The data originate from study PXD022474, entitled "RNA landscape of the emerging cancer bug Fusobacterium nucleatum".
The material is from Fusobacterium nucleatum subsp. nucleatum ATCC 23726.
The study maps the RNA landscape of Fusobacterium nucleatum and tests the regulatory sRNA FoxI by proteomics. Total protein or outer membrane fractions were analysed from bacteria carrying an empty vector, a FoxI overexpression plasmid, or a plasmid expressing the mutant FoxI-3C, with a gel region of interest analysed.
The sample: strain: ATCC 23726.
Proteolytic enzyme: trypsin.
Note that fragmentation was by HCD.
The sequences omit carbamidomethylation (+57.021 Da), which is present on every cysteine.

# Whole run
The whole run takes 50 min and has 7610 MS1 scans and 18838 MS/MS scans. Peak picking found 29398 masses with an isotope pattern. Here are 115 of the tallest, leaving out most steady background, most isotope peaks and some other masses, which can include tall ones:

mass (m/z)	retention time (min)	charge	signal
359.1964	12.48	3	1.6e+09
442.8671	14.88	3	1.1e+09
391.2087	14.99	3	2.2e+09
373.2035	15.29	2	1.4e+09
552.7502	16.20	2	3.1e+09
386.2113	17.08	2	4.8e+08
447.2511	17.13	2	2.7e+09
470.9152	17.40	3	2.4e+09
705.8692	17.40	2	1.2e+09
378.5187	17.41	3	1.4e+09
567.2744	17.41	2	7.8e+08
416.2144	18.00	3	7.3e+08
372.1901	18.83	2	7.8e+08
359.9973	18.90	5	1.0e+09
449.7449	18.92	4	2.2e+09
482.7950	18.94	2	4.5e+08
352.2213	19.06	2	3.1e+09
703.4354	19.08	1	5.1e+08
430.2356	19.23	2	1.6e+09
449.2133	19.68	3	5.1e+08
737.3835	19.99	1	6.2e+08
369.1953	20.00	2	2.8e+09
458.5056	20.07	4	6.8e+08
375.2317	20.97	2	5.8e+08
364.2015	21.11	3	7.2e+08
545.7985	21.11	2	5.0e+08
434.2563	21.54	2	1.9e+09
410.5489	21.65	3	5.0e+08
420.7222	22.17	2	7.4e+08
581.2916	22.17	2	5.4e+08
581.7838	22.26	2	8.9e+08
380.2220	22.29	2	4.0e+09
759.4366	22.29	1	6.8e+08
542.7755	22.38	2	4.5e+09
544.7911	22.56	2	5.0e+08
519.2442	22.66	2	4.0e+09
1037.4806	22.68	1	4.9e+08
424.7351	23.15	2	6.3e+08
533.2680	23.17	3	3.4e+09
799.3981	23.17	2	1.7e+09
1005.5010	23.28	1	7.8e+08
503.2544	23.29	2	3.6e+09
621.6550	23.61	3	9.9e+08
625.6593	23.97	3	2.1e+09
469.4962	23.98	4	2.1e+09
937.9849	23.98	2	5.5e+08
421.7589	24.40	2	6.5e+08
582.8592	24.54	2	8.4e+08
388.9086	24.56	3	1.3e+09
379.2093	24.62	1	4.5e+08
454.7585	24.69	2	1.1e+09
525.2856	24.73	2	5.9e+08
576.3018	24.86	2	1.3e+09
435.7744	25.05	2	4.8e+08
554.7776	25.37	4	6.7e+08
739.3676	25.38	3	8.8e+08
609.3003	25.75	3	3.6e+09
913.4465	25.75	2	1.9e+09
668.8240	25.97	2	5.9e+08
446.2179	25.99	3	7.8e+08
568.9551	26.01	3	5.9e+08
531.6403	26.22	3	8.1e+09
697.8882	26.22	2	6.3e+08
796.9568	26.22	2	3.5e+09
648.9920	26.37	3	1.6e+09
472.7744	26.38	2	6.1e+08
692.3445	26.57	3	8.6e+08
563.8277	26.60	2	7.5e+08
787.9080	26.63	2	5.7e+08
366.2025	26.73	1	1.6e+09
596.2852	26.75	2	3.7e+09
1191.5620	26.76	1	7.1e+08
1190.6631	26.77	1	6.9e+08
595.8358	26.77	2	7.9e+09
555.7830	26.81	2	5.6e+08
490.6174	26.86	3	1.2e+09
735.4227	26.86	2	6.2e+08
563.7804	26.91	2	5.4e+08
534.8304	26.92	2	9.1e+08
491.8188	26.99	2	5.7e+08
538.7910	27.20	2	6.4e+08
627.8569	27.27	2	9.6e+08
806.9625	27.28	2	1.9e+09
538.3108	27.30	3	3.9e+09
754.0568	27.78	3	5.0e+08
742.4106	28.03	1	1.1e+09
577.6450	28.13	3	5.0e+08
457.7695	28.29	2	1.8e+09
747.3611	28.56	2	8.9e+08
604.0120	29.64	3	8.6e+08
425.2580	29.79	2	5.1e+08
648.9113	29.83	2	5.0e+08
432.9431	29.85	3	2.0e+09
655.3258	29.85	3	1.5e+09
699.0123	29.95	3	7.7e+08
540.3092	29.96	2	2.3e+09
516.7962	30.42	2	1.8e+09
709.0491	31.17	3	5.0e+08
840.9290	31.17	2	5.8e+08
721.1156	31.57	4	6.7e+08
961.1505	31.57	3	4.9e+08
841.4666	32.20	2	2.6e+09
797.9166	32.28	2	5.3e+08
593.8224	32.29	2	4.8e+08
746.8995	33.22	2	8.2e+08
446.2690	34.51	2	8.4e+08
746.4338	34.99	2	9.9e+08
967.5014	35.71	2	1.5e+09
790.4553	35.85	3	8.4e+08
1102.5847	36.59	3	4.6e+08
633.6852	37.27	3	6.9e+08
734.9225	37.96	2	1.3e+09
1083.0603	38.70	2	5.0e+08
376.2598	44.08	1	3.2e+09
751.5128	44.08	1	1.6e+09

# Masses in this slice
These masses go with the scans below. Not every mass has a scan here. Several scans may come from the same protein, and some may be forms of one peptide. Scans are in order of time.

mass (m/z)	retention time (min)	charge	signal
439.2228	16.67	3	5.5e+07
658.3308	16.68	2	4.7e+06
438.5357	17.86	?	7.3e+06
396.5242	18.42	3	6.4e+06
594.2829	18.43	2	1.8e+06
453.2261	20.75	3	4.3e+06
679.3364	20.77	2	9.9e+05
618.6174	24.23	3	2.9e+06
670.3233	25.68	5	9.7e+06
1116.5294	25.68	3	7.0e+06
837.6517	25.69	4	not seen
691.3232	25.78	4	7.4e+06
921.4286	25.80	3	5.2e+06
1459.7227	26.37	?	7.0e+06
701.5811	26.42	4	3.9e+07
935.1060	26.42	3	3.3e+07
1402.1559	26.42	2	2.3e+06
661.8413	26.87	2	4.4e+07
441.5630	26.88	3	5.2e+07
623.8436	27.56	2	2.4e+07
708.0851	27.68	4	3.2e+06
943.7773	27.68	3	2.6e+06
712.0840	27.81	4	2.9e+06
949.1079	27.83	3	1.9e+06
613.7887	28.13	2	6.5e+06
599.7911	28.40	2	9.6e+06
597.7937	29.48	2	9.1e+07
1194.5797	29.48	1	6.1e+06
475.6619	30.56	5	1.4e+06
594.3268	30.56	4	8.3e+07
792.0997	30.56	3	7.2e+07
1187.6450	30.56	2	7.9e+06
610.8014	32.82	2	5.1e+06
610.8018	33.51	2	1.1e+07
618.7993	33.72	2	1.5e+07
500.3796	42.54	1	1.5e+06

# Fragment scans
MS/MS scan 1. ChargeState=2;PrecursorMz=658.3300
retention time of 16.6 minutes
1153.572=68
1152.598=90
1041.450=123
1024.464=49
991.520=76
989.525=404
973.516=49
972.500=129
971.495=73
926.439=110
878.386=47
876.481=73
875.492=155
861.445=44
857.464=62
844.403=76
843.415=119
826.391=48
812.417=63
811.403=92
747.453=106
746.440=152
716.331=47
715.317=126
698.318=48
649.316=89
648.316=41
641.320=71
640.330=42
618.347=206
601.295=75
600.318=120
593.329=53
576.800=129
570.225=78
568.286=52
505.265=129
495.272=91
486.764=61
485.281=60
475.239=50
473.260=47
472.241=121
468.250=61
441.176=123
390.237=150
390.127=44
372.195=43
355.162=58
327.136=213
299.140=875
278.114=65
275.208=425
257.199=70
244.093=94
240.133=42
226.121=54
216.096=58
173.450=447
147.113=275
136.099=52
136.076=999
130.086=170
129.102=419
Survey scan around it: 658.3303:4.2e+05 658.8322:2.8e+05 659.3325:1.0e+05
Best candidate: YYNEKLDDKK, confident
Source protein: DegT/DnrJ/EryC1/StrS aminotransferase family protein (degT, D5RFH1)
Identified fragments:
129.102,y1-H2O
130.086,y1-NH3
136.076,imm. Y
147.113,y1
244.093,NE internal
257.199,y2-H2O
275.208,y2
278.114,YN internal
299.140,a2
327.136,b2
390.237,y3
441.176,b3
472.241,KLDD internal
495.272,y8++
505.265,y4
568.286,y9-NH3++
570.225,b4
576.800,y9++
618.347,y5
649.316,parent-H2O++
698.318,b5
746.440,y6
811.403,b6
857.464,y7-H2O
875.492,y7
926.439,b7
972.500,y8-NH3
989.525,y8
1041.450,b8
1152.598,y9

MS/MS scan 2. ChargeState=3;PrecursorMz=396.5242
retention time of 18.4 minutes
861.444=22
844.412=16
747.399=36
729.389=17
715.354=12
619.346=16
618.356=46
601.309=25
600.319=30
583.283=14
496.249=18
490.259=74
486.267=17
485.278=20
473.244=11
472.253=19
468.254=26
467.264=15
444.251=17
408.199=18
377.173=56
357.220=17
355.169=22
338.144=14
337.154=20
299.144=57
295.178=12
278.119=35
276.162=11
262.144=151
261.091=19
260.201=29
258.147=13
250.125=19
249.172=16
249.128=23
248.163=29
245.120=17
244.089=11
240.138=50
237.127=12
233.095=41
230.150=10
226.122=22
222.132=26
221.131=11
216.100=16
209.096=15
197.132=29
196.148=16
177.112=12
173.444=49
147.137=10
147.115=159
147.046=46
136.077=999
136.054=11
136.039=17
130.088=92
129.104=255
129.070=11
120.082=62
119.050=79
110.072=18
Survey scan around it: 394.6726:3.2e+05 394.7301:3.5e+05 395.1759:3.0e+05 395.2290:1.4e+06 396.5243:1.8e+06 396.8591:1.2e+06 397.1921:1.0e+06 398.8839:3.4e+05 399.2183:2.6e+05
Against scan 1, this peptide measures about 128.09 Da lighter. The peaks in common include scan 1's y1. Shifted by that mass: scan 1's y3 to 262.144 (y2 here), y4 to 377.173 (y3 here), y5 to 490.259 (y4 here), y6 to 618.356 (y5 here), y7 to 747.399 (y6 here).
Best candidate: YYNEKLDDK, confident
Source protein: DegT/DnrJ/EryC1/StrS aminotransferase family protein (degT, D5RFH1)
Identified fragments:
129.104,y1-H2O
130.088,y1-NH3
136.077,imm. Y
147.115,y1
240.138,EK-H2O internal
245.120,y2-NH3
258.147,EK internal
262.144,y2
278.119,YN internal
299.144,a2
357.220,KLD internal
377.173,y3
472.253,y4-H2O
485.278,NEKL internal
486.267,EKLD internal
490.259,y4
618.356,y5
729.389,y6-H2O
747.399,y6
844.412,y7-NH3
861.444,y7

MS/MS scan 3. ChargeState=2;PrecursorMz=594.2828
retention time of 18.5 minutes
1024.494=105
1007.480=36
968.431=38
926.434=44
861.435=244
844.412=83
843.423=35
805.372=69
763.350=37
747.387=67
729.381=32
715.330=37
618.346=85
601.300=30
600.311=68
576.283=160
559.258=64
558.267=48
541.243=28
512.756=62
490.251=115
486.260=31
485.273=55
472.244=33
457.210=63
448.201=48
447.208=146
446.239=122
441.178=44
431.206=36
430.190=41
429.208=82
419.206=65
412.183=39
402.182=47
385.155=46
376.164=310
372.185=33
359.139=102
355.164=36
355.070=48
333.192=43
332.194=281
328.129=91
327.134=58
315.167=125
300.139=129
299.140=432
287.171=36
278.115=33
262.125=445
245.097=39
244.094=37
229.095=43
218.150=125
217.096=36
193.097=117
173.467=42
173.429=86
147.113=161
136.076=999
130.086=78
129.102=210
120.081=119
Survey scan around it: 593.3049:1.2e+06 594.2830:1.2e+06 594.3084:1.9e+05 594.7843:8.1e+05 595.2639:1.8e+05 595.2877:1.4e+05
The same neutral mass as scan 2, in a different charge state and at about the same time. Shared peaks include that scan's y1, y4, y5, y6 and y7.
Best candidate: YYNEKLDDK, confident
Source protein: DegT/DnrJ/EryC1/StrS aminotransferase family protein (degT, D5RFH1)
Identified fragments:
129.102,y1-H2O
130.086,y1-NH3
136.076,imm. Y
147.113,y1
244.094,NE internal
278.115,YN internal
299.140,a2
327.134,b2
441.178,b3
472.244,y4-H2O
485.273,NEKL internal
486.260,EKLD internal
490.251,y4
512.756,y8++
618.346,y5
729.381,y6-H2O
747.387,y6
843.423,y7-H2O
844.412,y7-NH3
861.435,y7
926.434,b7
1007.480,y8-NH3
1024.494,y8

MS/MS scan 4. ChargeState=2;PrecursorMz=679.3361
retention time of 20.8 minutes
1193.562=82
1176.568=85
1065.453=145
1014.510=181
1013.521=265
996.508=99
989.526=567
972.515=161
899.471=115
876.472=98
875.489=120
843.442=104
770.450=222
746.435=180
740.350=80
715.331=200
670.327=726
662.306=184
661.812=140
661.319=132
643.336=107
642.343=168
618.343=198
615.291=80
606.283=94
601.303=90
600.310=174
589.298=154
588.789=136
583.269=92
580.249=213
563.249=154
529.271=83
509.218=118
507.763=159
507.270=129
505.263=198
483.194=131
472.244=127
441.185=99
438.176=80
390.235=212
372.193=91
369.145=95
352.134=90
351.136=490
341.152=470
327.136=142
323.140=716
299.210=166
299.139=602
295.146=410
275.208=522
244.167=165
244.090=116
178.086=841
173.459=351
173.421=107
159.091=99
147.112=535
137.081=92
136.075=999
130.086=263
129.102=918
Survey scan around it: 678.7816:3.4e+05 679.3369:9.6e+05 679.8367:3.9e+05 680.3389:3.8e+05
Against scan 1, the neutral mass is about 42.01 Da heavier. The peaks in common include that scan's y1, y2, y3, y4, y5, y6, y7 and y8. Shifted by that mass: scan 1's b2 to 369.145, b3 to 483.194.
Best candidate: [Acetyl]-YYNEKLDDKK, fairly confident
Source protein: DegT/DnrJ/EryC1/StrS aminotransferase family protein (degT, D5RFH1)
Identified fragments:
129.102,y1-H2O
130.086,y1-NH3
136.075,imm. Y
137.081,imm. Y iso1
147.112,y1
178.086,a1
275.208,y2
341.152,a2
351.136,b2-H2O
369.145,b2
390.235,y3
472.244,KLDD internal
483.194,b3
505.263,y4
606.283,b9++
618.343,y5
670.327,parent-H2O++
746.435,y6
875.489,y7
989.526,y8
1065.453,b8-H2O
1193.562,b9-H2O

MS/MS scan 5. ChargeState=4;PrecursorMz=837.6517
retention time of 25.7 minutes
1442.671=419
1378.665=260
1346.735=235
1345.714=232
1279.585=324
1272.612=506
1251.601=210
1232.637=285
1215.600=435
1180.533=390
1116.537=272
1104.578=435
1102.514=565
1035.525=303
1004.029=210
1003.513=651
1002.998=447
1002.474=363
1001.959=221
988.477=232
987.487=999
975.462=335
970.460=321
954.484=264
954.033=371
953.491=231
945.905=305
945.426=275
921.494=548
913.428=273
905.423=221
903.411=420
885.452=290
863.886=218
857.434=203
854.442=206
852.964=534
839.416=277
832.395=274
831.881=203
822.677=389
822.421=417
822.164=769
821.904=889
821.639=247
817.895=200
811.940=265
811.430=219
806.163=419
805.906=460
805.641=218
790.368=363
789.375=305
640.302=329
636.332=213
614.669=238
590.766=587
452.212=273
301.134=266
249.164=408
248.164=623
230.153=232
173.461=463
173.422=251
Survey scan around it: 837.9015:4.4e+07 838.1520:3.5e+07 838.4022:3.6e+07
Best candidate: M[Oxidation]QLREDNYNVYHM[Oxidation]YIIQTENRNELTK, fairly confident
Source protein: DegT/DnrJ/EryC1/StrS aminotransferase family protein (degT, D5RFH1)
Identified fragments:
230.153,y2-H2O
248.164,y2
452.212,b7++
590.766,b9++
640.302,b10++
789.375,b6
790.368,b12++
811.430,y13++
839.416,b7-CH4SO
863.886,b13++
903.411,b7
921.494,y15-CH4SO++
945.426,b14++
953.491,y15++
1001.959,b15++
1002.474,b8-CH4SO
1104.578,y9
1180.533,b9
1215.600,y10-NH3
1232.637,y10
1251.601,a10
1279.585,b10
1345.714,y11
1378.665,b11-CH4SO
1442.671,b11

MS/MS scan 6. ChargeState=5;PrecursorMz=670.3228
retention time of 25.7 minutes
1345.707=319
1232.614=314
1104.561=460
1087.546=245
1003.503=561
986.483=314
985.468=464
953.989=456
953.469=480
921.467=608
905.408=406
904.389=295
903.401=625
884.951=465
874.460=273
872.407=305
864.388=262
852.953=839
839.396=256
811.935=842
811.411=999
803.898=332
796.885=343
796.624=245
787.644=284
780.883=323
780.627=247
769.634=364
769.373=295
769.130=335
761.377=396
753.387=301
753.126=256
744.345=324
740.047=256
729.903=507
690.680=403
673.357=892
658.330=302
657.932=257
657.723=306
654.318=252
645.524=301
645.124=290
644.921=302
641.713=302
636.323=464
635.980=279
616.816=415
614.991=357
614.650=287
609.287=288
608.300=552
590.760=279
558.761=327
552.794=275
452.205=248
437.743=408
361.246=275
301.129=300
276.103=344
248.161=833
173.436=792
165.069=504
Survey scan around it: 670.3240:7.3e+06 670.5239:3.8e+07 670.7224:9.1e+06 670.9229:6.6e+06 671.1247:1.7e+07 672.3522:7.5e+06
The same neutral mass as scan 5, in a different charge state and at about the same time. The peaks in common include scan 5's b7, b7++, b9++, y2, y9, y10 and y11.
Best candidate: M[Oxidation]QLREDNYNVYHM[Oxidation]YIIQTENRNELTK, confident
Source protein: DegT/DnrJ/EryC1/StrS aminotransferase family protein (degT, D5RFH1)
Identified fragments:
248.161,y2
276.103,b2
361.246,y3
437.743,y7++
452.205,b7++
552.794,y9++
590.760,b9++
608.300,y10-NH3++
616.816,y10++
635.980,y15+++
673.357,y11++
729.903,y12++
761.377,y18+++
852.953,y14-CH4SO++
874.460,y7
884.951,y14++
903.401,b7
953.469,y15++
986.483,y8-NH3
1003.503,y8
1087.546,y9-NH3
1104.561,y9
1232.614,y10
1345.707,y11

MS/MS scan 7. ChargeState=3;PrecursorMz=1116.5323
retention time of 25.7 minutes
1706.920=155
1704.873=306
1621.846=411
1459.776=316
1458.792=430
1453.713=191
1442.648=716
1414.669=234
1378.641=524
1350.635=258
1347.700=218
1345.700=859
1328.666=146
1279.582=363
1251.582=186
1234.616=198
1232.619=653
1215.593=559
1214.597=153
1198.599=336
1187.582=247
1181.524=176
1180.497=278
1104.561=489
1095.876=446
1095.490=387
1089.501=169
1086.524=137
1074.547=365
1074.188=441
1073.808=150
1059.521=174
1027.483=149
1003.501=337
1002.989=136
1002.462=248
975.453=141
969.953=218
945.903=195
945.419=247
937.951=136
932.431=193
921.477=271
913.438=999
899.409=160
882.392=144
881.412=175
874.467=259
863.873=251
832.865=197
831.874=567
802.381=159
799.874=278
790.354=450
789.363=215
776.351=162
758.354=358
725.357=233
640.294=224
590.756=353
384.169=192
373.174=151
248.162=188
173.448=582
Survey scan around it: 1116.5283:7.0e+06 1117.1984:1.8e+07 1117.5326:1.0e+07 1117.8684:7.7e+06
Same neutral mass as scan 6, in a different charge state and at about the same time. Shared peaks include that scan's b9++, y2, y7, y8, y9, y10 and y11.
Best candidate: M[Oxidation]QLREDNYNVYHM[Oxidation]YIIQTENRNELTK, confident
Source protein: DegT/DnrJ/EryC1/StrS aminotransferase family protein (degT, D5RFH1)
Identified fragments:
248.162,y2
590.756,b9++
640.294,b10++
725.357,b6-CH4SO
789.363,b6
790.354,b12++
863.873,b13++
874.467,y7
945.419,b14++
1002.462,b8-CH4SO
1003.501,y8
1104.561,y9
1180.497,b9
1214.597,y10-H2O
1215.593,y10-NH3
1232.619,y10
1251.582,a10
1279.582,b10
1328.666,y11-NH3
1345.700,y11
1378.641,b11-CH4SO
1442.648,b11
1458.792,y12
1621.846,y13

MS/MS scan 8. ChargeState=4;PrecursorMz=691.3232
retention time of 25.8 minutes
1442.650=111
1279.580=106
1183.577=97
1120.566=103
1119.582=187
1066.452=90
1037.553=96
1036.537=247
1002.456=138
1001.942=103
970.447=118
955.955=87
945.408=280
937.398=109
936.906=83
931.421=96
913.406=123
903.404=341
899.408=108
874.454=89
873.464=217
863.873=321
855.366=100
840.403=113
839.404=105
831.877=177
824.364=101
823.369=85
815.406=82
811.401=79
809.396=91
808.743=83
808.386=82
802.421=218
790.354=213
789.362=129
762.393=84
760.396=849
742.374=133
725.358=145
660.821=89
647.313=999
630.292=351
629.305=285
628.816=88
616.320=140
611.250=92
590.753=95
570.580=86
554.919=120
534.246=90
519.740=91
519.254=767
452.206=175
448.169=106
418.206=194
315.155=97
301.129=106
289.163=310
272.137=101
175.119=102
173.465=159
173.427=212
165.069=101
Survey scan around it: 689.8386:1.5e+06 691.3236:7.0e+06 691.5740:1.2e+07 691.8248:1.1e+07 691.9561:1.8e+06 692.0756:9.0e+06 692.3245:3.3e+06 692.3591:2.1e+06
Compared with scan 7, this peptide measures about 585.31 Da lighter. The peaks in common include scan 7's b6, b9++, b10, b11, b12++, b13++ and b14++. Moved by the same mass: that scan's y7 to 289.163 (y2 here), y9 to 519.254 (y4 here), y10 to 647.313 (y5 here), y11 to 760.396 (y6 here), y12 to 873.464 (y7 here).
Best candidate: M[Oxidation]QLREDNYNVYHM[Oxidation]YIIQTENR, confident
Source protein: DegT/DnrJ/EryC1/StrS aminotransferase family protein (degT, D5RFH1)
Identified fragments:
175.119,y1
272.137,y2-NH3
289.163,y2
301.129,YH internal
315.155,y5-H2O++
418.206,y3
448.169,YHM[Oxidation] internal
452.206,b7++
519.254,y4
590.753,b9++
629.305,y5-H2O
630.292,y5-NH3
647.313,y5
660.821,y10++
725.358,b6-CH4SO
742.374,y6-H2O
760.396,y6
789.362,b6
790.354,b12++
839.404,b7-CH4SO
840.403,y13-NH3++
855.366,b13-NH3++
863.873,b13++
873.464,y7
903.404,b7
936.906,b14-NH3++
945.408,b14++
1001.942,b15++
1036.537,y8
1066.452,b8
1119.582,y9-CH4SO
1183.577,y9
1279.580,b10
1442.650,b11

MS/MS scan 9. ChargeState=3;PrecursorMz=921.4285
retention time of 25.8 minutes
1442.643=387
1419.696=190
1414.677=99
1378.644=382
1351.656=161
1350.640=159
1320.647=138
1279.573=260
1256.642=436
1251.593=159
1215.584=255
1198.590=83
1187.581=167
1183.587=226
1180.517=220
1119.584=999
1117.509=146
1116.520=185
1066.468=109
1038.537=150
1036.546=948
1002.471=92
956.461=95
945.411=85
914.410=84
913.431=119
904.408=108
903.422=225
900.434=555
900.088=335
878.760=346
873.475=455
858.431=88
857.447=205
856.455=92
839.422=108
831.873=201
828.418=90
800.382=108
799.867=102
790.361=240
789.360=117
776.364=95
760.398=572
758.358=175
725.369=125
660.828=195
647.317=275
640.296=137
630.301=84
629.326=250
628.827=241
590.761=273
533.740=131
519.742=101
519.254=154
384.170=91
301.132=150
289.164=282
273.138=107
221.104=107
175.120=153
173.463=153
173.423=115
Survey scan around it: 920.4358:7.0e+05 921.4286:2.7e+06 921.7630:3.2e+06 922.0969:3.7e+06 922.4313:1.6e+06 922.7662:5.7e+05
Same neutral mass as scan 8, in a different charge state and at about the same time. Shared peaks include that scan's y2, y4, y5, y6, y7, y8, y9 and y10++.
Best candidate: M[Oxidation]QLREDNYNVYHM[Oxidation]YIIQTENR, confident
Source protein: DegT/DnrJ/EryC1/StrS aminotransferase family protein (degT, D5RFH1)
Identified fragments:
175.120,y1
289.164,y2
519.254,y4
533.740,b8++
590.761,b9++
628.827,y10-CH4SO++
629.326,y10-CH4SO++ iso1
640.296,b10++
647.317,y5
660.828,y10++
760.398,y6
789.360,b6
790.361,b12++
856.455,y7-NH3
873.475,y7
945.411,b14++
1002.471,b8-CH4SO
1036.546,y8
1066.468,b8
1116.520,b9-CH4SO
1119.584,y9-CH4SO
1180.517,b9
1183.587,y9
1215.584,b10-CH4SO
1251.593,a10
1256.642,y10-CH4SO
1279.573,b10
1320.647,y10
1378.644,b11-CH4SO
1442.643,b11

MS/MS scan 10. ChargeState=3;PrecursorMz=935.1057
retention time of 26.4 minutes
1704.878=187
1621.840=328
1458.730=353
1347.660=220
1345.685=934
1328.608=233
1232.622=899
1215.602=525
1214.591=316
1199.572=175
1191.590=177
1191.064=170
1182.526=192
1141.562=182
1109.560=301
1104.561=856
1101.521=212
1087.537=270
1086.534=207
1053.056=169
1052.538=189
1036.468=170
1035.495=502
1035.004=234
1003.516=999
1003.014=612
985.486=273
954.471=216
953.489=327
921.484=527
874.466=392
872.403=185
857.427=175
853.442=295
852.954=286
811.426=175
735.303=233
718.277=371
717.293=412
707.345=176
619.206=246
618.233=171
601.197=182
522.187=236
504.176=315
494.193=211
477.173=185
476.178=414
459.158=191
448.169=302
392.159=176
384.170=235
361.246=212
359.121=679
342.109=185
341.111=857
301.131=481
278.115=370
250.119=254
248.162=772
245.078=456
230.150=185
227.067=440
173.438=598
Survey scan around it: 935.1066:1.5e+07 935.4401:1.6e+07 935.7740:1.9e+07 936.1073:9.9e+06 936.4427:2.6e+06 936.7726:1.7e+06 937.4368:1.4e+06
Relative to scan 7, the neutral mass is about 544.28 Da lighter. The peaks in common include scan 7's y2, y7, y8, y9, y10, y11 and y13. Moved by the same mass: scan 7's b6 to 245.078 (b2 here), b10 to 735.303 (b6 here).
Best candidate: EDNYNVYHM[Oxidation]YIIQTENRNELTK, confident
Source protein: DegT/DnrJ/EryC1/StrS aminotransferase family protein (degT, D5RFH1)
Identified fragments:
227.067,b2-H2O
230.150,y2-H2O
245.078,b2
248.162,y2
250.119,NY-CO internal
278.115,NY internal
301.131,YH internal
341.111,b3-H2O
359.121,b3
361.246,y3
392.159,NYN internal
504.176,b4-H2O
522.187,b4
619.206,b5-NH3
717.293,b6-H2O
718.277,b6-NH3
735.303,b6
811.426,y13++
874.466,y7
921.484,y15-CH4SO++
953.489,y15++
985.486,y8-H2O
1003.014,y16-CH4SO++
1003.516,y8
1035.004,y16++
1086.534,y9-H2O
1087.537,y9-NH3
1104.561,y9
1109.560,y18-CH4SO++
1141.562,y18++
1214.591,y10-H2O
1215.602,y10-NH3
1232.622,y10
1328.608,y21-H2O++
1345.685,y11
1621.840,y13

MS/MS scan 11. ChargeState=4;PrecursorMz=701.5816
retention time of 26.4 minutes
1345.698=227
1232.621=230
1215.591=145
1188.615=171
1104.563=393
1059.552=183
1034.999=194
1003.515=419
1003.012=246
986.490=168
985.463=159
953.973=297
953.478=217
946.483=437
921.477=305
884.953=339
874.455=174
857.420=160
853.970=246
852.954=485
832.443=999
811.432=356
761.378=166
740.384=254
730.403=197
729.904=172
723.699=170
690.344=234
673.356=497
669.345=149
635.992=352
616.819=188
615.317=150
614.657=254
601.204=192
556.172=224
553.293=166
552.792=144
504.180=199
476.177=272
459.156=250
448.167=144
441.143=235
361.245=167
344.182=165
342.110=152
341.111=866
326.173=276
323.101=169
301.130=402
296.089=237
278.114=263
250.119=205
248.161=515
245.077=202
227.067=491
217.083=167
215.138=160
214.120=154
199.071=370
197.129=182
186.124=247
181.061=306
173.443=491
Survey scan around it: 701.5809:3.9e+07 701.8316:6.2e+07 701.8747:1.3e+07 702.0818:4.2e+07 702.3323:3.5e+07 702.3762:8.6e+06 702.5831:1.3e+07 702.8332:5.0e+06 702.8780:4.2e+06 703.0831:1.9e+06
Same neutral mass as scan 10, in a different charge state and at about the same time. Shared peaks include that scan's y3, y8, y9, y10, y11, y13++, y15++ and y16++.
Best candidate: EDNYNVYHM[Oxidation]YIIQTENRNELTK, confident
Source protein: DegT/DnrJ/EryC1/StrS aminotransferase family protein (degT, D5RFH1)
Identified fragments:
186.124,NV-CO internal
214.120,NV internal
217.083,a2
227.067,b2-H2O
245.077,b2
248.161,y2
250.119,NY-CO internal
278.114,NY internal
301.130,YH internal
341.111,b3-H2O
361.245,y3
448.167,YHM[Oxidation] internal
504.180,b4-H2O
552.792,y9++
553.293,y9++ iso1
616.819,y10++
635.992,y15+++
673.356,y11++
690.344,y16+++
729.904,y12++
730.403,y12++ iso1
761.378,y18+++
811.432,y13++
852.954,y14-CH4SO++
884.953,y14++
921.477,y15-CH4SO++
953.478,y15++
953.973,y15++ iso1
986.490,y8-NH3
1003.012,y16-CH4SO++
1003.515,y8
1034.999,y16++
1104.563,y9
1215.591,y10-NH3
1232.621,y10
1345.698,y11
Likely co-fragmented peptide: ITELNPIADSTTK, charge 2, m/z 701.88; its peaks: b2 215.138, b3 344.182, y8 832.443, y9 946.483, y11 1188.615

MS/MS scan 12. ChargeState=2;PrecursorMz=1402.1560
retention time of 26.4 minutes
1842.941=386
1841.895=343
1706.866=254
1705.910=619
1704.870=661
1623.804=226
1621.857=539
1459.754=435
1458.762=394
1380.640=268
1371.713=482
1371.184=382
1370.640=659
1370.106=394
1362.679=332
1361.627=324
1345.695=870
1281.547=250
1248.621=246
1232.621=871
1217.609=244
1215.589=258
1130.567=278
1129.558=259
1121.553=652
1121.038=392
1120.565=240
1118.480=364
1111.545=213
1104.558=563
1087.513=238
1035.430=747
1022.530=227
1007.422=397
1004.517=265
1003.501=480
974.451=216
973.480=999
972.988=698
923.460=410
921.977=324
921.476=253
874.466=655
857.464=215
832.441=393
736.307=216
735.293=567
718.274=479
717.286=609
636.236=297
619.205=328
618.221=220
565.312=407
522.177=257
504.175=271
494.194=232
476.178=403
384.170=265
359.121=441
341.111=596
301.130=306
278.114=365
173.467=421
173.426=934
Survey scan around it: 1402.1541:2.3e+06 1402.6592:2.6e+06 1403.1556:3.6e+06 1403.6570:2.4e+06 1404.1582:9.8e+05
The same neutral mass as scan 11, in a different charge state and at about the same time. Shared peaks include scan 11's y8, y9, y10 and y11.
Best candidate: EDNYNVYHM[Oxidation]YIIQTENRNELTK, confident
Source protein: DegT/DnrJ/EryC1/StrS aminotransferase family protein (degT, D5RFH1)
Identified fragments:
341.111,b3-H2O
359.121,b3
504.175,b4-H2O
522.177,b4
618.221,b5-H2O
619.205,b5-NH3
636.236,b5
717.286,b6-H2O
718.274,b6-NH3
735.293,b6
857.464,y7-NH3
874.466,y7
1003.501,y8
1007.422,a8
1035.430,b8
1104.558,y9
1215.589,y10-NH3
1232.621,y10
1345.695,y11
1458.762,y12
1459.754,y12 iso1
1621.857,y13

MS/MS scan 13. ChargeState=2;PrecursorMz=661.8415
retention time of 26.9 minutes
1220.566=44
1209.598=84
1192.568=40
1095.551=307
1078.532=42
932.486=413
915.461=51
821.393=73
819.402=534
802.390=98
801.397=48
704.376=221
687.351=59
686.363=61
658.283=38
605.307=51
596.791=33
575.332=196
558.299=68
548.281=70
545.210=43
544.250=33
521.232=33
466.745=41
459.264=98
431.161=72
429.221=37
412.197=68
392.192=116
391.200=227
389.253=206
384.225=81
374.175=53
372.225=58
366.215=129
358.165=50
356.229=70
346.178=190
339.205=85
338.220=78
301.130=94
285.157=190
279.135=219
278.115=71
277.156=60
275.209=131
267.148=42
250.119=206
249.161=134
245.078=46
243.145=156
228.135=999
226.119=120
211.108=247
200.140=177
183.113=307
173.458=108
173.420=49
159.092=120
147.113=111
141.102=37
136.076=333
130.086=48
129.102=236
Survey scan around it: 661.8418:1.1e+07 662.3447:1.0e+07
Best candidate: LNYLDEWNKK, confident
Source protein: DegT/DnrJ/EryC1/StrS aminotransferase family protein (degT, D5RFH1)
Identified fragments:
129.102,y1-H2O
130.086,y1-NH3
136.076,imm. Y
147.113,y1
159.092,imm. W
200.140,a2
211.108,b2-NH3
228.135,b2
243.145,NK internal
245.078,DE internal
249.161,YL-CO internal
250.119,NY-CO internal
275.209,y2
277.156,YL internal
278.115,NY internal
301.130,WN internal
358.165,LDE internal
372.225,y3-NH3
374.175,b3-NH3
389.253,y3
391.200,b3
431.161,DEW internal
466.745,y7++
548.281,y8++
558.299,y4-NH3
575.332,y4
596.791,y9-NH3++
605.307,y9++
686.363,y5-H2O
687.351,y5-NH3
704.376,y5
801.397,y6-H2O
819.402,y6
915.461,y7-NH3
932.486,y7
1078.532,y8-NH3
1095.551,y8
1192.568,y9-NH3
1209.598,y9

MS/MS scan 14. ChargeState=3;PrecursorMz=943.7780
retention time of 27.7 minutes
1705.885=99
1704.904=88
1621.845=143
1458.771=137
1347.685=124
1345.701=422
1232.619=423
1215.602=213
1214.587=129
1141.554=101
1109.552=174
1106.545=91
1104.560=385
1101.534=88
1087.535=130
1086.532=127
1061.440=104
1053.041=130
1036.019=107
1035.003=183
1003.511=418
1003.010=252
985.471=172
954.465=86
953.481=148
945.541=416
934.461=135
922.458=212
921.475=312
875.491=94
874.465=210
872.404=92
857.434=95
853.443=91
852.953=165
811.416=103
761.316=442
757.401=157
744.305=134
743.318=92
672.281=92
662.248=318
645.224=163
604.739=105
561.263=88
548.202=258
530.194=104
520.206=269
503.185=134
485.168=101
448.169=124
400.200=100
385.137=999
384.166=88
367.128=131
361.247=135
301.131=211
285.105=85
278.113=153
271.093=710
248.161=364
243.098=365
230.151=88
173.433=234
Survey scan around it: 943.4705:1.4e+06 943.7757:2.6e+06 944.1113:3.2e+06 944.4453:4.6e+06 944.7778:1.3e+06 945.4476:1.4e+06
Compared with scan 12, the neutral mass is about 26.01 Da heavier. Shared peaks include that scan's y7, y8, y9, y10, y11, y12 and y13. Moved by the same mass: that scan's b3 to 385.137, b4 to 548.202, b5 to 662.248, b6 to 761.316, b8 to 1061.440.
Best candidate: [Delta:H(2)C(2)]-EDNYNVYHM[Oxidation]YIIQTENRNELTK, fairly confident
Source protein: DegT/DnrJ/EryC1/StrS aminotransferase family protein (degT, D5RFH1)
Identified fragments:
230.151,y2-H2O
243.098,a2
248.161,y2
271.093,b2
278.113,NY internal
301.131,YH internal
361.247,y3
367.128,b3-H2O
385.137,b3
400.200,VYH internal
520.206,a4
530.194,b4-H2O
548.202,b4
604.739,b9++
645.224,b5-NH3
662.248,b5
761.316,b6
811.416,y13++
857.434,y7-NH3
874.465,y7
921.475,y15-CH4SO++
953.481,y15++
1003.010,y16-CH4SO++
1003.511,y8
1035.003,y16++
1061.440,b8
1087.535,y9-NH3
1104.560,y9
1141.554,y18++
1214.587,y19-NH3++
1215.602,y10-NH3
1232.619,y10
1345.701,y11
1458.771,y12
1621.845,y13

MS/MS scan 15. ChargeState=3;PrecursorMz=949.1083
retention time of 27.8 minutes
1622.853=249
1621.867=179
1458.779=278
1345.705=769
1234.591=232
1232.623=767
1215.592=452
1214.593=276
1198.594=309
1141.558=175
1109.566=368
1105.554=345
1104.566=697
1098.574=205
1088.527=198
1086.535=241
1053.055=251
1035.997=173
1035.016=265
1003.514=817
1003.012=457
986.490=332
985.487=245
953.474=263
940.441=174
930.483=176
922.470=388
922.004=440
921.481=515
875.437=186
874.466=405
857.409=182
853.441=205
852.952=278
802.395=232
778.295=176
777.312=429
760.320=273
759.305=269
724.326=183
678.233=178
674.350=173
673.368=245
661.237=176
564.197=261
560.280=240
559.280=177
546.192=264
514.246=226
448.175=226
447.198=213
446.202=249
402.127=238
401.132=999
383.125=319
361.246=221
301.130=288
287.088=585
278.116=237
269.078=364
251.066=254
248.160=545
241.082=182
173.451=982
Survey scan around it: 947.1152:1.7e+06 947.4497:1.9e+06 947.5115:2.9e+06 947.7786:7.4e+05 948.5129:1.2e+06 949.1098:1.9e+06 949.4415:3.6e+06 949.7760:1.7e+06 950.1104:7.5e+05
Compared with scan 12, the neutral mass is about 42.01 Da heavier. The peaks in common include scan 12's y7, y8, y9, y10, y11, y12 and y13. Shifted by that mass: scan 12's b3 to 401.132, b5 to 678.233, b6 to 777.312.
Best candidate: [Acetyl]-EDNYNVYHM[Oxidation]YIIQTENRNELTK, fairly confident
Source protein: DegT/DnrJ/EryC1/StrS aminotransferase family protein (degT, D5RFH1)
Identified fragments:
248.160,y2
269.078,b2-H2O
278.116,NY internal
287.088,b2
301.130,YH internal
361.246,y3
383.125,b3-H2O
401.132,b3
546.192,b4-H2O
564.197,b4
673.368,y11++
678.233,b5
759.305,b6-H2O
777.312,b6
874.466,y7
921.481,y15-CH4SO++
953.474,y15++
985.487,y8-H2O
986.490,y8-NH3
1003.012,y16-CH4SO++
1003.514,y8
1035.016,y16++
1086.535,y9-H2O
1104.566,y9
1109.566,y18-CH4SO++
1141.558,y18++
1214.593,y10-H2O
1215.592,y10-NH3
1232.623,y10
1345.705,y11
1458.779,y12
1621.867,y13

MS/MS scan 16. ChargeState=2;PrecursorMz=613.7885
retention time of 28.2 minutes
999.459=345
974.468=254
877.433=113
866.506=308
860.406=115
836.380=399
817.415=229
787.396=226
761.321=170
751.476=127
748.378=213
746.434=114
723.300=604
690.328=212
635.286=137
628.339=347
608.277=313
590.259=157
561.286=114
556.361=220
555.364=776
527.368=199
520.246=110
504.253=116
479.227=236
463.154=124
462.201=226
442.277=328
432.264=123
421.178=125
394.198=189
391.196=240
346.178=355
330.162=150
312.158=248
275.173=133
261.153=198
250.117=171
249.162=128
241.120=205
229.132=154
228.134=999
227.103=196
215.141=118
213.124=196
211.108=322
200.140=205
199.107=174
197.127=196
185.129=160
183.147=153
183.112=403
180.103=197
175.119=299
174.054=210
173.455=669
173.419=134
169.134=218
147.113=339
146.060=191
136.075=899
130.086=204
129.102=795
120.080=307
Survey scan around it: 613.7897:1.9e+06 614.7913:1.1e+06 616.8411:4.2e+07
Relative to scan 13, the neutral mass is about 96.11 Da lighter. Recurring here: that scan's b2, b3 and y1. Shifted by that mass: that scan's y4 to 479.227 (y3 here), y5 to 608.277 (y4 here), y6 to 723.300 (y5 here), y7 to 836.380 (y6 here), y8 to 999.459 (y7 here).
Best candidate: LNYLDEW[Dioxidation]NK, fairly confident
Source protein: DegT/DnrJ/EryC1/StrS aminotransferase family protein (degT, D5RFH1)
Identified fragments:
129.102,y1-H2O
130.086,y1-NH3
136.075,imm. Y
147.113,y1
200.140,a2
211.108,b2-NH3
228.134,b2
261.153,y2
391.196,b3
462.201,y3-NH3
479.227,y3
590.259,y4-H2O
608.277,y4
723.300,y5
836.380,y6
999.459,y7

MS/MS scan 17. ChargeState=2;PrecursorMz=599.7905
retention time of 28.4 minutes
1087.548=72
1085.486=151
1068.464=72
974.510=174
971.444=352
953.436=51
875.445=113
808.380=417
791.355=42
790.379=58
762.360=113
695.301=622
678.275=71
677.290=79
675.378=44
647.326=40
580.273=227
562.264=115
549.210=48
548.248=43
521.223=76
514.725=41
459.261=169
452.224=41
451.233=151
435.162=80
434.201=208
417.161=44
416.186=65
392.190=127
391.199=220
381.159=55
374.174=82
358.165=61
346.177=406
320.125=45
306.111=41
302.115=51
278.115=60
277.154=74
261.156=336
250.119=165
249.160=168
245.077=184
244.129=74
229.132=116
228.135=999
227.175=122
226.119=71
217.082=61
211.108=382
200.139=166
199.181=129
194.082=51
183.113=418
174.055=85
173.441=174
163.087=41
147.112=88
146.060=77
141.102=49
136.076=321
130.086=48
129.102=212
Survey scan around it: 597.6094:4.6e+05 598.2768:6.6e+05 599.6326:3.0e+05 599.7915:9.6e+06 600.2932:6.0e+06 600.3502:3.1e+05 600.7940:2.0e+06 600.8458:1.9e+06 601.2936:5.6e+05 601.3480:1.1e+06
Relative to scan 16, this peptide measures about 28.00 Da lighter. Shared peaks include scan 16's b2, b3, y1 and y2. Moved by the same mass: scan 16's y3 to 451.233, y4 to 580.273, y5 to 695.301, y6 to 808.380, y7 to 971.444.
Best candidate: LNYLDEW[Trp->Kynurenin]NK, fairly confident
Source protein: DegT/DnrJ/EryC1/StrS aminotransferase family protein (degT, D5RFH1)
Identified fragments:
129.102,y1-H2O
130.086,y1-NH3
136.076,imm. Y
147.112,y1
200.139,a2
211.108,b2-NH3
217.082,DE-CO internal
228.135,b2
244.129,y2-NH3
245.077,DE internal
249.160,YL-CO internal
250.119,NY-CO internal
261.156,y2
277.154,YL internal
278.115,NY internal
302.115,EW[Trp->Kynurenin]-H2O internal
320.125,EW[Trp->Kynurenin] internal
374.174,b3-NH3
391.199,b3
434.201,y3-NH3
451.233,y3
521.223,YLDE internal
562.264,y4-H2O
580.273,y4
677.290,y5-H2O
678.275,y5-NH3
695.301,y5
790.379,y6-H2O
791.355,y6-NH3
808.380,y6
953.436,y7-H2O
971.444,y7
1068.464,y8-NH3
1085.486,y8

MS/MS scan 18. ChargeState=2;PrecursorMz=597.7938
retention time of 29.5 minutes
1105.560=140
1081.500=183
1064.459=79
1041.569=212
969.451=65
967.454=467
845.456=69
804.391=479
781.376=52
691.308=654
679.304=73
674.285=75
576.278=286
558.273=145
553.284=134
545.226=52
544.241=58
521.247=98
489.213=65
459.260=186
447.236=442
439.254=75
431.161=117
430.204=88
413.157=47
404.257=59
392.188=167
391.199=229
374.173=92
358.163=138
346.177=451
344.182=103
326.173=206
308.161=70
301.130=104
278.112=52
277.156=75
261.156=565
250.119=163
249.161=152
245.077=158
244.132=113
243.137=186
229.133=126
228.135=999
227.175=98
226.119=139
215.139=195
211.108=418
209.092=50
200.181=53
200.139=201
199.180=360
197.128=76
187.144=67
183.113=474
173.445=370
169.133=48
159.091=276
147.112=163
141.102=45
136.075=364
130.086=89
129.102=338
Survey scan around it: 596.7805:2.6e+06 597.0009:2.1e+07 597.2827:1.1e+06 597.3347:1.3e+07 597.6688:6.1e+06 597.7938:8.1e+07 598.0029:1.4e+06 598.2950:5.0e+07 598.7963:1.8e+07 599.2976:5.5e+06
Relative to scan 17, the neutral mass is about 3.99 Da lighter. The peaks in common include that scan's b2, b3, y1 and y2. Shifted by that mass: scan 17's y3 to 447.236, y4 to 576.278, y5 to 691.308, y6 to 804.391, y7 to 967.454.
Best candidate: LNYLDEWNK, confident
Source protein: DegT/DnrJ/EryC1/StrS aminotransferase family protein (degT, D5RFH1)
Identified fragments:
129.102,y1-H2O
130.086,y1-NH3
136.075,imm. Y
147.112,y1
159.091,imm. W
200.139,a2
211.108,b2-NH3
228.135,b2
244.132,y2-NH3
245.077,DE internal
249.161,YL-CO internal
250.119,NY-CO internal
261.156,y2
277.156,YL internal
278.112,NY internal
301.130,WN internal
358.163,LDE internal
374.173,b3-NH3
391.199,b3
447.236,y3
544.241,LDEW internal
558.273,y4-H2O
576.278,y4
674.285,y5-NH3
691.308,y5
804.391,y6
967.454,y7
1081.500,y8

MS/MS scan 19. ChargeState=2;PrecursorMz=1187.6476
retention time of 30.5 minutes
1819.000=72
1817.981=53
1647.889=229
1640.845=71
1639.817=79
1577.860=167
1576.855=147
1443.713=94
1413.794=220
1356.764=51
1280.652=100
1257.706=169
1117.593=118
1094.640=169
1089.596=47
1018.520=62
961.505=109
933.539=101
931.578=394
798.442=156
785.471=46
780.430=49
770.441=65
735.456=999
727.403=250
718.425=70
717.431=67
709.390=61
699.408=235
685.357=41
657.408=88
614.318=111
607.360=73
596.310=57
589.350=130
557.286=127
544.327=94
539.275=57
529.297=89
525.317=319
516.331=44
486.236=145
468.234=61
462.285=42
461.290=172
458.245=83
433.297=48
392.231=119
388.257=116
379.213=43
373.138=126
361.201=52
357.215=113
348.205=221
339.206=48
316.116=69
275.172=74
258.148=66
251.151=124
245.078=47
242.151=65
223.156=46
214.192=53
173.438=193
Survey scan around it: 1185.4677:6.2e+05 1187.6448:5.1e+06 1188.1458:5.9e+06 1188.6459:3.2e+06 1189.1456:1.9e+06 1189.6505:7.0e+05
Best candidate: KLDEAGIAYGVYYPVPLHLQK, confident
Source protein: DegT/DnrJ/EryC1/StrS aminotransferase family protein (degT, D5RFH1)
Identified fragments:
214.192,a2
223.156,LH-CO internal
242.151,LQ internal
245.078,DE internal
251.151,LH internal
258.148,y2-NH3
275.172,y2
316.116,DEA internal
339.206,b3-H2O
348.205,PLH internal
357.215,b3
373.138,DEAG internal
379.213,HLQ internal
388.257,y3
461.290,PLHL internal
525.317,y4
529.297,a5
539.275,b5-H2O
544.327,PVPLH internal
557.286,b5
589.350,PLHLQ internal
596.310,b6-H2O
614.318,b6
657.408,PVPLHL internal
699.408,a7
709.390,b7-H2O
718.425,y6-NH3
727.403,b7
735.456,y6
770.441,a8
780.430,b8-H2O
798.442,b8
931.578,y8
961.505,b9
1018.520,b10
1089.596,a11
1094.640,y9
1117.593,b11
1257.706,y10
1280.652,b12
1356.764,y11
1413.794,y12
1443.713,b13
1576.855,y13
1577.860,y13 iso1
1639.817,b15
1647.889,y14
1817.981,y16

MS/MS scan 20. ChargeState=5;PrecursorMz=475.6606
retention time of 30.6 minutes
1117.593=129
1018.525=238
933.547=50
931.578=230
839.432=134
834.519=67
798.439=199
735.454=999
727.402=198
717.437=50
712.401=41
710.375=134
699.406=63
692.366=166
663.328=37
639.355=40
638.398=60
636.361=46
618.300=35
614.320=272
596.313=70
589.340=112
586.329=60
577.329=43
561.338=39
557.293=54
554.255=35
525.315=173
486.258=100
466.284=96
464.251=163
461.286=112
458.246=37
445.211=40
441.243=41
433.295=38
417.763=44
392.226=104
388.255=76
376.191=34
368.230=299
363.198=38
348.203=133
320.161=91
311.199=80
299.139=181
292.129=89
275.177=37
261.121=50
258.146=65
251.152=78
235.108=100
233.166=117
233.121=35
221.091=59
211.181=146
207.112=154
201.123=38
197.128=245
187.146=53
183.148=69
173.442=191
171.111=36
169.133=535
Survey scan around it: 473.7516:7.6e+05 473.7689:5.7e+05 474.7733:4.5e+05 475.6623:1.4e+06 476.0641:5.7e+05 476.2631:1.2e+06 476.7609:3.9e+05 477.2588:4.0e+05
The same neutral mass as scan 19, at another charge and at about the same time. Recurring here: scan 19's b7, b8, b10, b11, y3, y4, y6 and y8.
Best candidate: KLDEAGIAYGVYYPVPLHLQK, confident
Source protein: DegT/DnrJ/EryC1/StrS aminotransferase family protein (degT, D5RFH1)
Identified fragments:
169.133,PV-CO internal
197.128,PV internal
207.112,AY-CO internal
221.091,YG internal
235.108,AY internal
251.152,LH internal
258.146,y2-NH3
292.129,AYG internal
311.199,y8+++
320.161,YGV internal
348.203,PLH internal
368.230,y6++
388.255,y3
417.763,y7++
461.286,PLHL internal
466.284,y8++
486.258,b4
525.315,y4
557.293,b5
596.313,b6-H2O
614.320,b6
638.398,y5
699.406,a7
710.375,b7-NH3
727.402,b7
735.454,y6
798.439,b8
834.519,y7
931.578,y8
1018.525,b10
1117.593,b11

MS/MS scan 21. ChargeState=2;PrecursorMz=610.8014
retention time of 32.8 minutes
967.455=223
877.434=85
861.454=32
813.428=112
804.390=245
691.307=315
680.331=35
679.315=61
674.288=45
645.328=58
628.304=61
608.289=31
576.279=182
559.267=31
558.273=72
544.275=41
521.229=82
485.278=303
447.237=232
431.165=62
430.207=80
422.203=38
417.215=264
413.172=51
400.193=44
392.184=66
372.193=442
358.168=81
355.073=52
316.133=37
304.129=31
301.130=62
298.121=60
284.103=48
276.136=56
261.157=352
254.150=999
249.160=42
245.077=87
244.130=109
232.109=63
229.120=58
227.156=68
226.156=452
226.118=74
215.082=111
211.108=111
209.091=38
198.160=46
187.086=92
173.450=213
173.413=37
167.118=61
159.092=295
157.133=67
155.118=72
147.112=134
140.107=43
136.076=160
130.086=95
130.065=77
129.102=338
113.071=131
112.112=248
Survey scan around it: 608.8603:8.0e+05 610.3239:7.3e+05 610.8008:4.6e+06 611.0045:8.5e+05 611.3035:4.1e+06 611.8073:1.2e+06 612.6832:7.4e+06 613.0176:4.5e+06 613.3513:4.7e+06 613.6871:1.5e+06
Relative to scan 18, this peptide measures about 26.02 Da heavier. Shared peaks include that scan's y1, y2, y3, y4, y5, y6 and y7. Shifted by that mass: scan 18's b2 to 254.150, b3 to 417.215.
Best candidate: [Delta:H(2)C(2)]-LNYLDEWNK, fairly confident
Source protein: DegT/DnrJ/EryC1/StrS aminotransferase family protein (degT, D5RFH1)
Identified fragments:
112.112,a1
129.102,y1-H2O
130.086,y1-NH3
136.076,imm. Y
140.107,b1
147.112,y1
159.092,imm. W
226.156,a2
229.120,LD internal
244.130,y2-NH3
245.077,DE internal
254.150,b2
261.157,y2
298.121,EW-H2O internal
301.130,WN internal
316.133,EW internal
392.184,YLD internal
417.215,b3
430.207,y3-NH3
447.237,y3
521.229,YLDE internal
558.273,y4-H2O
576.279,y4
628.304,b5-NH3
645.328,b5
691.307,y5
804.390,y6
967.455,y7

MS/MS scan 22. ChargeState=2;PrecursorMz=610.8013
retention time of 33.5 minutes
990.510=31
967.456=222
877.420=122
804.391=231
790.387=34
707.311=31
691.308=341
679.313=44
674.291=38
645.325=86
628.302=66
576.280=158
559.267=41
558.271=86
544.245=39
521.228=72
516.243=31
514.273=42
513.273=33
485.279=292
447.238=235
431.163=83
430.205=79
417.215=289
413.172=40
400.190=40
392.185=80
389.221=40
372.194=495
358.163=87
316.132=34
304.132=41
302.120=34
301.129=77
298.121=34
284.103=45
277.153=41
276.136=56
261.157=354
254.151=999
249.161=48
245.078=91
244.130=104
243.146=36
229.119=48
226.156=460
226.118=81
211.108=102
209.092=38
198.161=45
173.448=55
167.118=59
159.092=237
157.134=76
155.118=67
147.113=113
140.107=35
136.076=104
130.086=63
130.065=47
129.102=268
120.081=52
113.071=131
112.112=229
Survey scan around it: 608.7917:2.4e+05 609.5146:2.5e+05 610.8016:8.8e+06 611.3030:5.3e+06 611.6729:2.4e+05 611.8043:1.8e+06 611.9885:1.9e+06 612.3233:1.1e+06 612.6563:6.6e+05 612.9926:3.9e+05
Same precursor as scan 21. Recurring here: that scan's b5, y1, y2, y3, y4, y5, y6 and y7.
Best candidate: [Delta:H(2)C(2)]-LNYLDEWNK, fairly confident
Source protein: DegT/DnrJ/EryC1/StrS aminotransferase family protein (degT, D5RFH1)
Identified fragments:
112.112,a1
129.102,y1-H2O
130.086,y1-NH3
136.076,imm. Y
140.107,b1
147.113,y1
159.092,imm. W
226.156,a2
229.119,LD internal
243.146,y2-H2O
244.130,y2-NH3
245.078,DE internal
254.151,b2
261.157,y2
298.121,EW-H2O internal
301.129,WN internal
316.132,EW internal
358.163,LDE internal
389.221,a3
392.185,YLD internal
400.190,b3-NH3
417.215,b3
447.238,y3
513.273,b4-NH3
521.228,YLDE internal
544.245,LDEW internal
558.271,y4-H2O
576.280,y4
628.302,b5-NH3
645.325,b5
691.308,y5
804.391,y6
967.456,y7

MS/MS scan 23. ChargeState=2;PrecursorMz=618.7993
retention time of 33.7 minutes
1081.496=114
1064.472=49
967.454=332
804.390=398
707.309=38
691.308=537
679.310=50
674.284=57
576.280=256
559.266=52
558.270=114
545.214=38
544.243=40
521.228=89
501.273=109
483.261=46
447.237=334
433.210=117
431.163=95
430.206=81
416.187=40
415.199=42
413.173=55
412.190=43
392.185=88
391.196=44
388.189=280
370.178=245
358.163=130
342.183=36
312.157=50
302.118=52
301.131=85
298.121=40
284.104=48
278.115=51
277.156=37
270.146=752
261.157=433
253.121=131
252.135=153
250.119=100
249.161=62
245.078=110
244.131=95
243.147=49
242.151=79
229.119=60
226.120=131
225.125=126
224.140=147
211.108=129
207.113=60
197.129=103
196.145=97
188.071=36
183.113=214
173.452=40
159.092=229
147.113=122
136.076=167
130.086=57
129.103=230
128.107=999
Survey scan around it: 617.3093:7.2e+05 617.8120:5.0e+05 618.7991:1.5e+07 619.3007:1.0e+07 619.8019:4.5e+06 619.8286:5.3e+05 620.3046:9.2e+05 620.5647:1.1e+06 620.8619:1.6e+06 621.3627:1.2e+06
Against scan 18, this peptide measures about 42.01 Da heavier. The peaks in common include scan 18's y1, y2, y3, y4, y5, y6, y7 and y8. Moved by the same mass: that scan's b2 to 270.146, b3 to 433.210.
Best candidate: [Acetyl]-LNYLDEWNK, leaning
Source protein: DegT/DnrJ/EryC1/StrS aminotransferase family protein (degT, D5RFH1), if the peptide is right
Identified fragments:
128.107,a1
129.103,y1-H2O
130.086,y1-NH3
136.076,imm. Y
147.113,y1
159.092,imm. W
229.119,LD internal
242.151,a2
243.147,y2-H2O
244.131,y2-NH3
245.078,DE internal
249.161,YL-CO internal
250.119,NY-CO internal
252.135,b2-H2O
253.121,b2-NH3
261.157,y2
270.146,b2
277.156,YL internal
278.115,NY internal
301.131,WN internal
358.163,LDE internal
392.185,YLD internal
415.199,b3-H2O
416.187,b3-NH3
430.206,y3-NH3
433.210,b3
447.237,y3
521.228,YLDE internal
544.243,LDEW internal
558.270,y4-H2O
576.280,y4
674.284,y5-NH3
691.308,y5
804.390,y6
967.454,y7
1064.472,y8-NH3
1081.496,y8

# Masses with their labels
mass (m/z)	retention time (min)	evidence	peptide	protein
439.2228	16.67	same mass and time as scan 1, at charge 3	YYNEKLDDKK	degT
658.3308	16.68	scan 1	YYNEKLDDKK	degT
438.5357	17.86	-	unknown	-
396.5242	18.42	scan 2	YYNEKLDDK	degT
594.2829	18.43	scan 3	YYNEKLDDK	degT
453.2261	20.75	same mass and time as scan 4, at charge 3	[Acetyl]-YYNEKLDDKK	degT
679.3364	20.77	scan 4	[Acetyl]-YYNEKLDDKK	degT
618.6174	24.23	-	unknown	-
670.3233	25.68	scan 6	M[Oxidation]QLREDNYNVYHM[Oxidation]YIIQTENRNELTK	degT
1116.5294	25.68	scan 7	M[Oxidation]QLREDNYNVYHM[Oxidation]YIIQTENRNELTK	degT
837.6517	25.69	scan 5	M[Oxidation]QLREDNYNVYHM[Oxidation]YIIQTENRNELTK	degT
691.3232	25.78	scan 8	M[Oxidation]QLREDNYNVYHM[Oxidation]YIIQTENR	degT
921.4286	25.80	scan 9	M[Oxidation]QLREDNYNVYHM[Oxidation]YIIQTENR	degT
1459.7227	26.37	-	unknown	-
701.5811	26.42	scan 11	EDNYNVYHM[Oxidation]YIIQTENRNELTK	degT
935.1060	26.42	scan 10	EDNYNVYHM[Oxidation]YIIQTENRNELTK	degT
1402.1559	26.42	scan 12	EDNYNVYHM[Oxidation]YIIQTENRNELTK	degT
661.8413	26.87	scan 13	LNYLDEWNKK	degT
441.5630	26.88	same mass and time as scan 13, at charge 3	LNYLDEWNKK	degT
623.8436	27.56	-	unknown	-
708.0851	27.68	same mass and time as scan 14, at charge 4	[Delta:H(2)C(2)]-EDNYNVYHM[Oxidation]YIIQTENRNELTK	degT
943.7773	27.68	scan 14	[Delta:H(2)C(2)]-EDNYNVYHM[Oxidation]YIIQTENRNELTK	degT
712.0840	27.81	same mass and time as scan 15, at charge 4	[Acetyl]-EDNYNVYHM[Oxidation]YIIQTENRNELTK	degT
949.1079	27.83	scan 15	[Acetyl]-EDNYNVYHM[Oxidation]YIIQTENRNELTK	degT
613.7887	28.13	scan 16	LNYLDEW[Dioxidation]NK	degT
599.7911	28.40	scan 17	LNYLDEW[Trp->Kynurenin]NK	degT
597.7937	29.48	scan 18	LNYLDEWNK	degT
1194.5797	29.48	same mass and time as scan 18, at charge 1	LNYLDEWNK	degT
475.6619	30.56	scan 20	KLDEAGIAYGVYYPVPLHLQK	degT
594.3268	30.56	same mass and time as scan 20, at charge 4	KLDEAGIAYGVYYPVPLHLQK	degT
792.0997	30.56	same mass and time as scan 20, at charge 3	KLDEAGIAYGVYYPVPLHLQK	degT
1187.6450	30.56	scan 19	KLDEAGIAYGVYYPVPLHLQK	degT
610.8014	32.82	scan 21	[Delta:H(2)C(2)]-LNYLDEWNK	degT
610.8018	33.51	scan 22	[Delta:H(2)C(2)]-LNYLDEWNK	degT
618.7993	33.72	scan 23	[Acetyl]-LNYLDEWNK (uncertain)	degT, if the peptide is right
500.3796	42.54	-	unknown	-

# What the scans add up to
- Scans 1, 2, 3, 4, 5, 6, 7, 8, 9, 10, 11, 12, 13, 14, 15, 16, 17, 18, 19, 20, 21 and 22: 8 peptides of DegT/DnrJ/EryC1/StrS aminotransferase family protein (degT, D5RFH1). These scans cover residues 280-289, 296-305 and 309-355 of its 402 residues. Scan 23 may belong here too.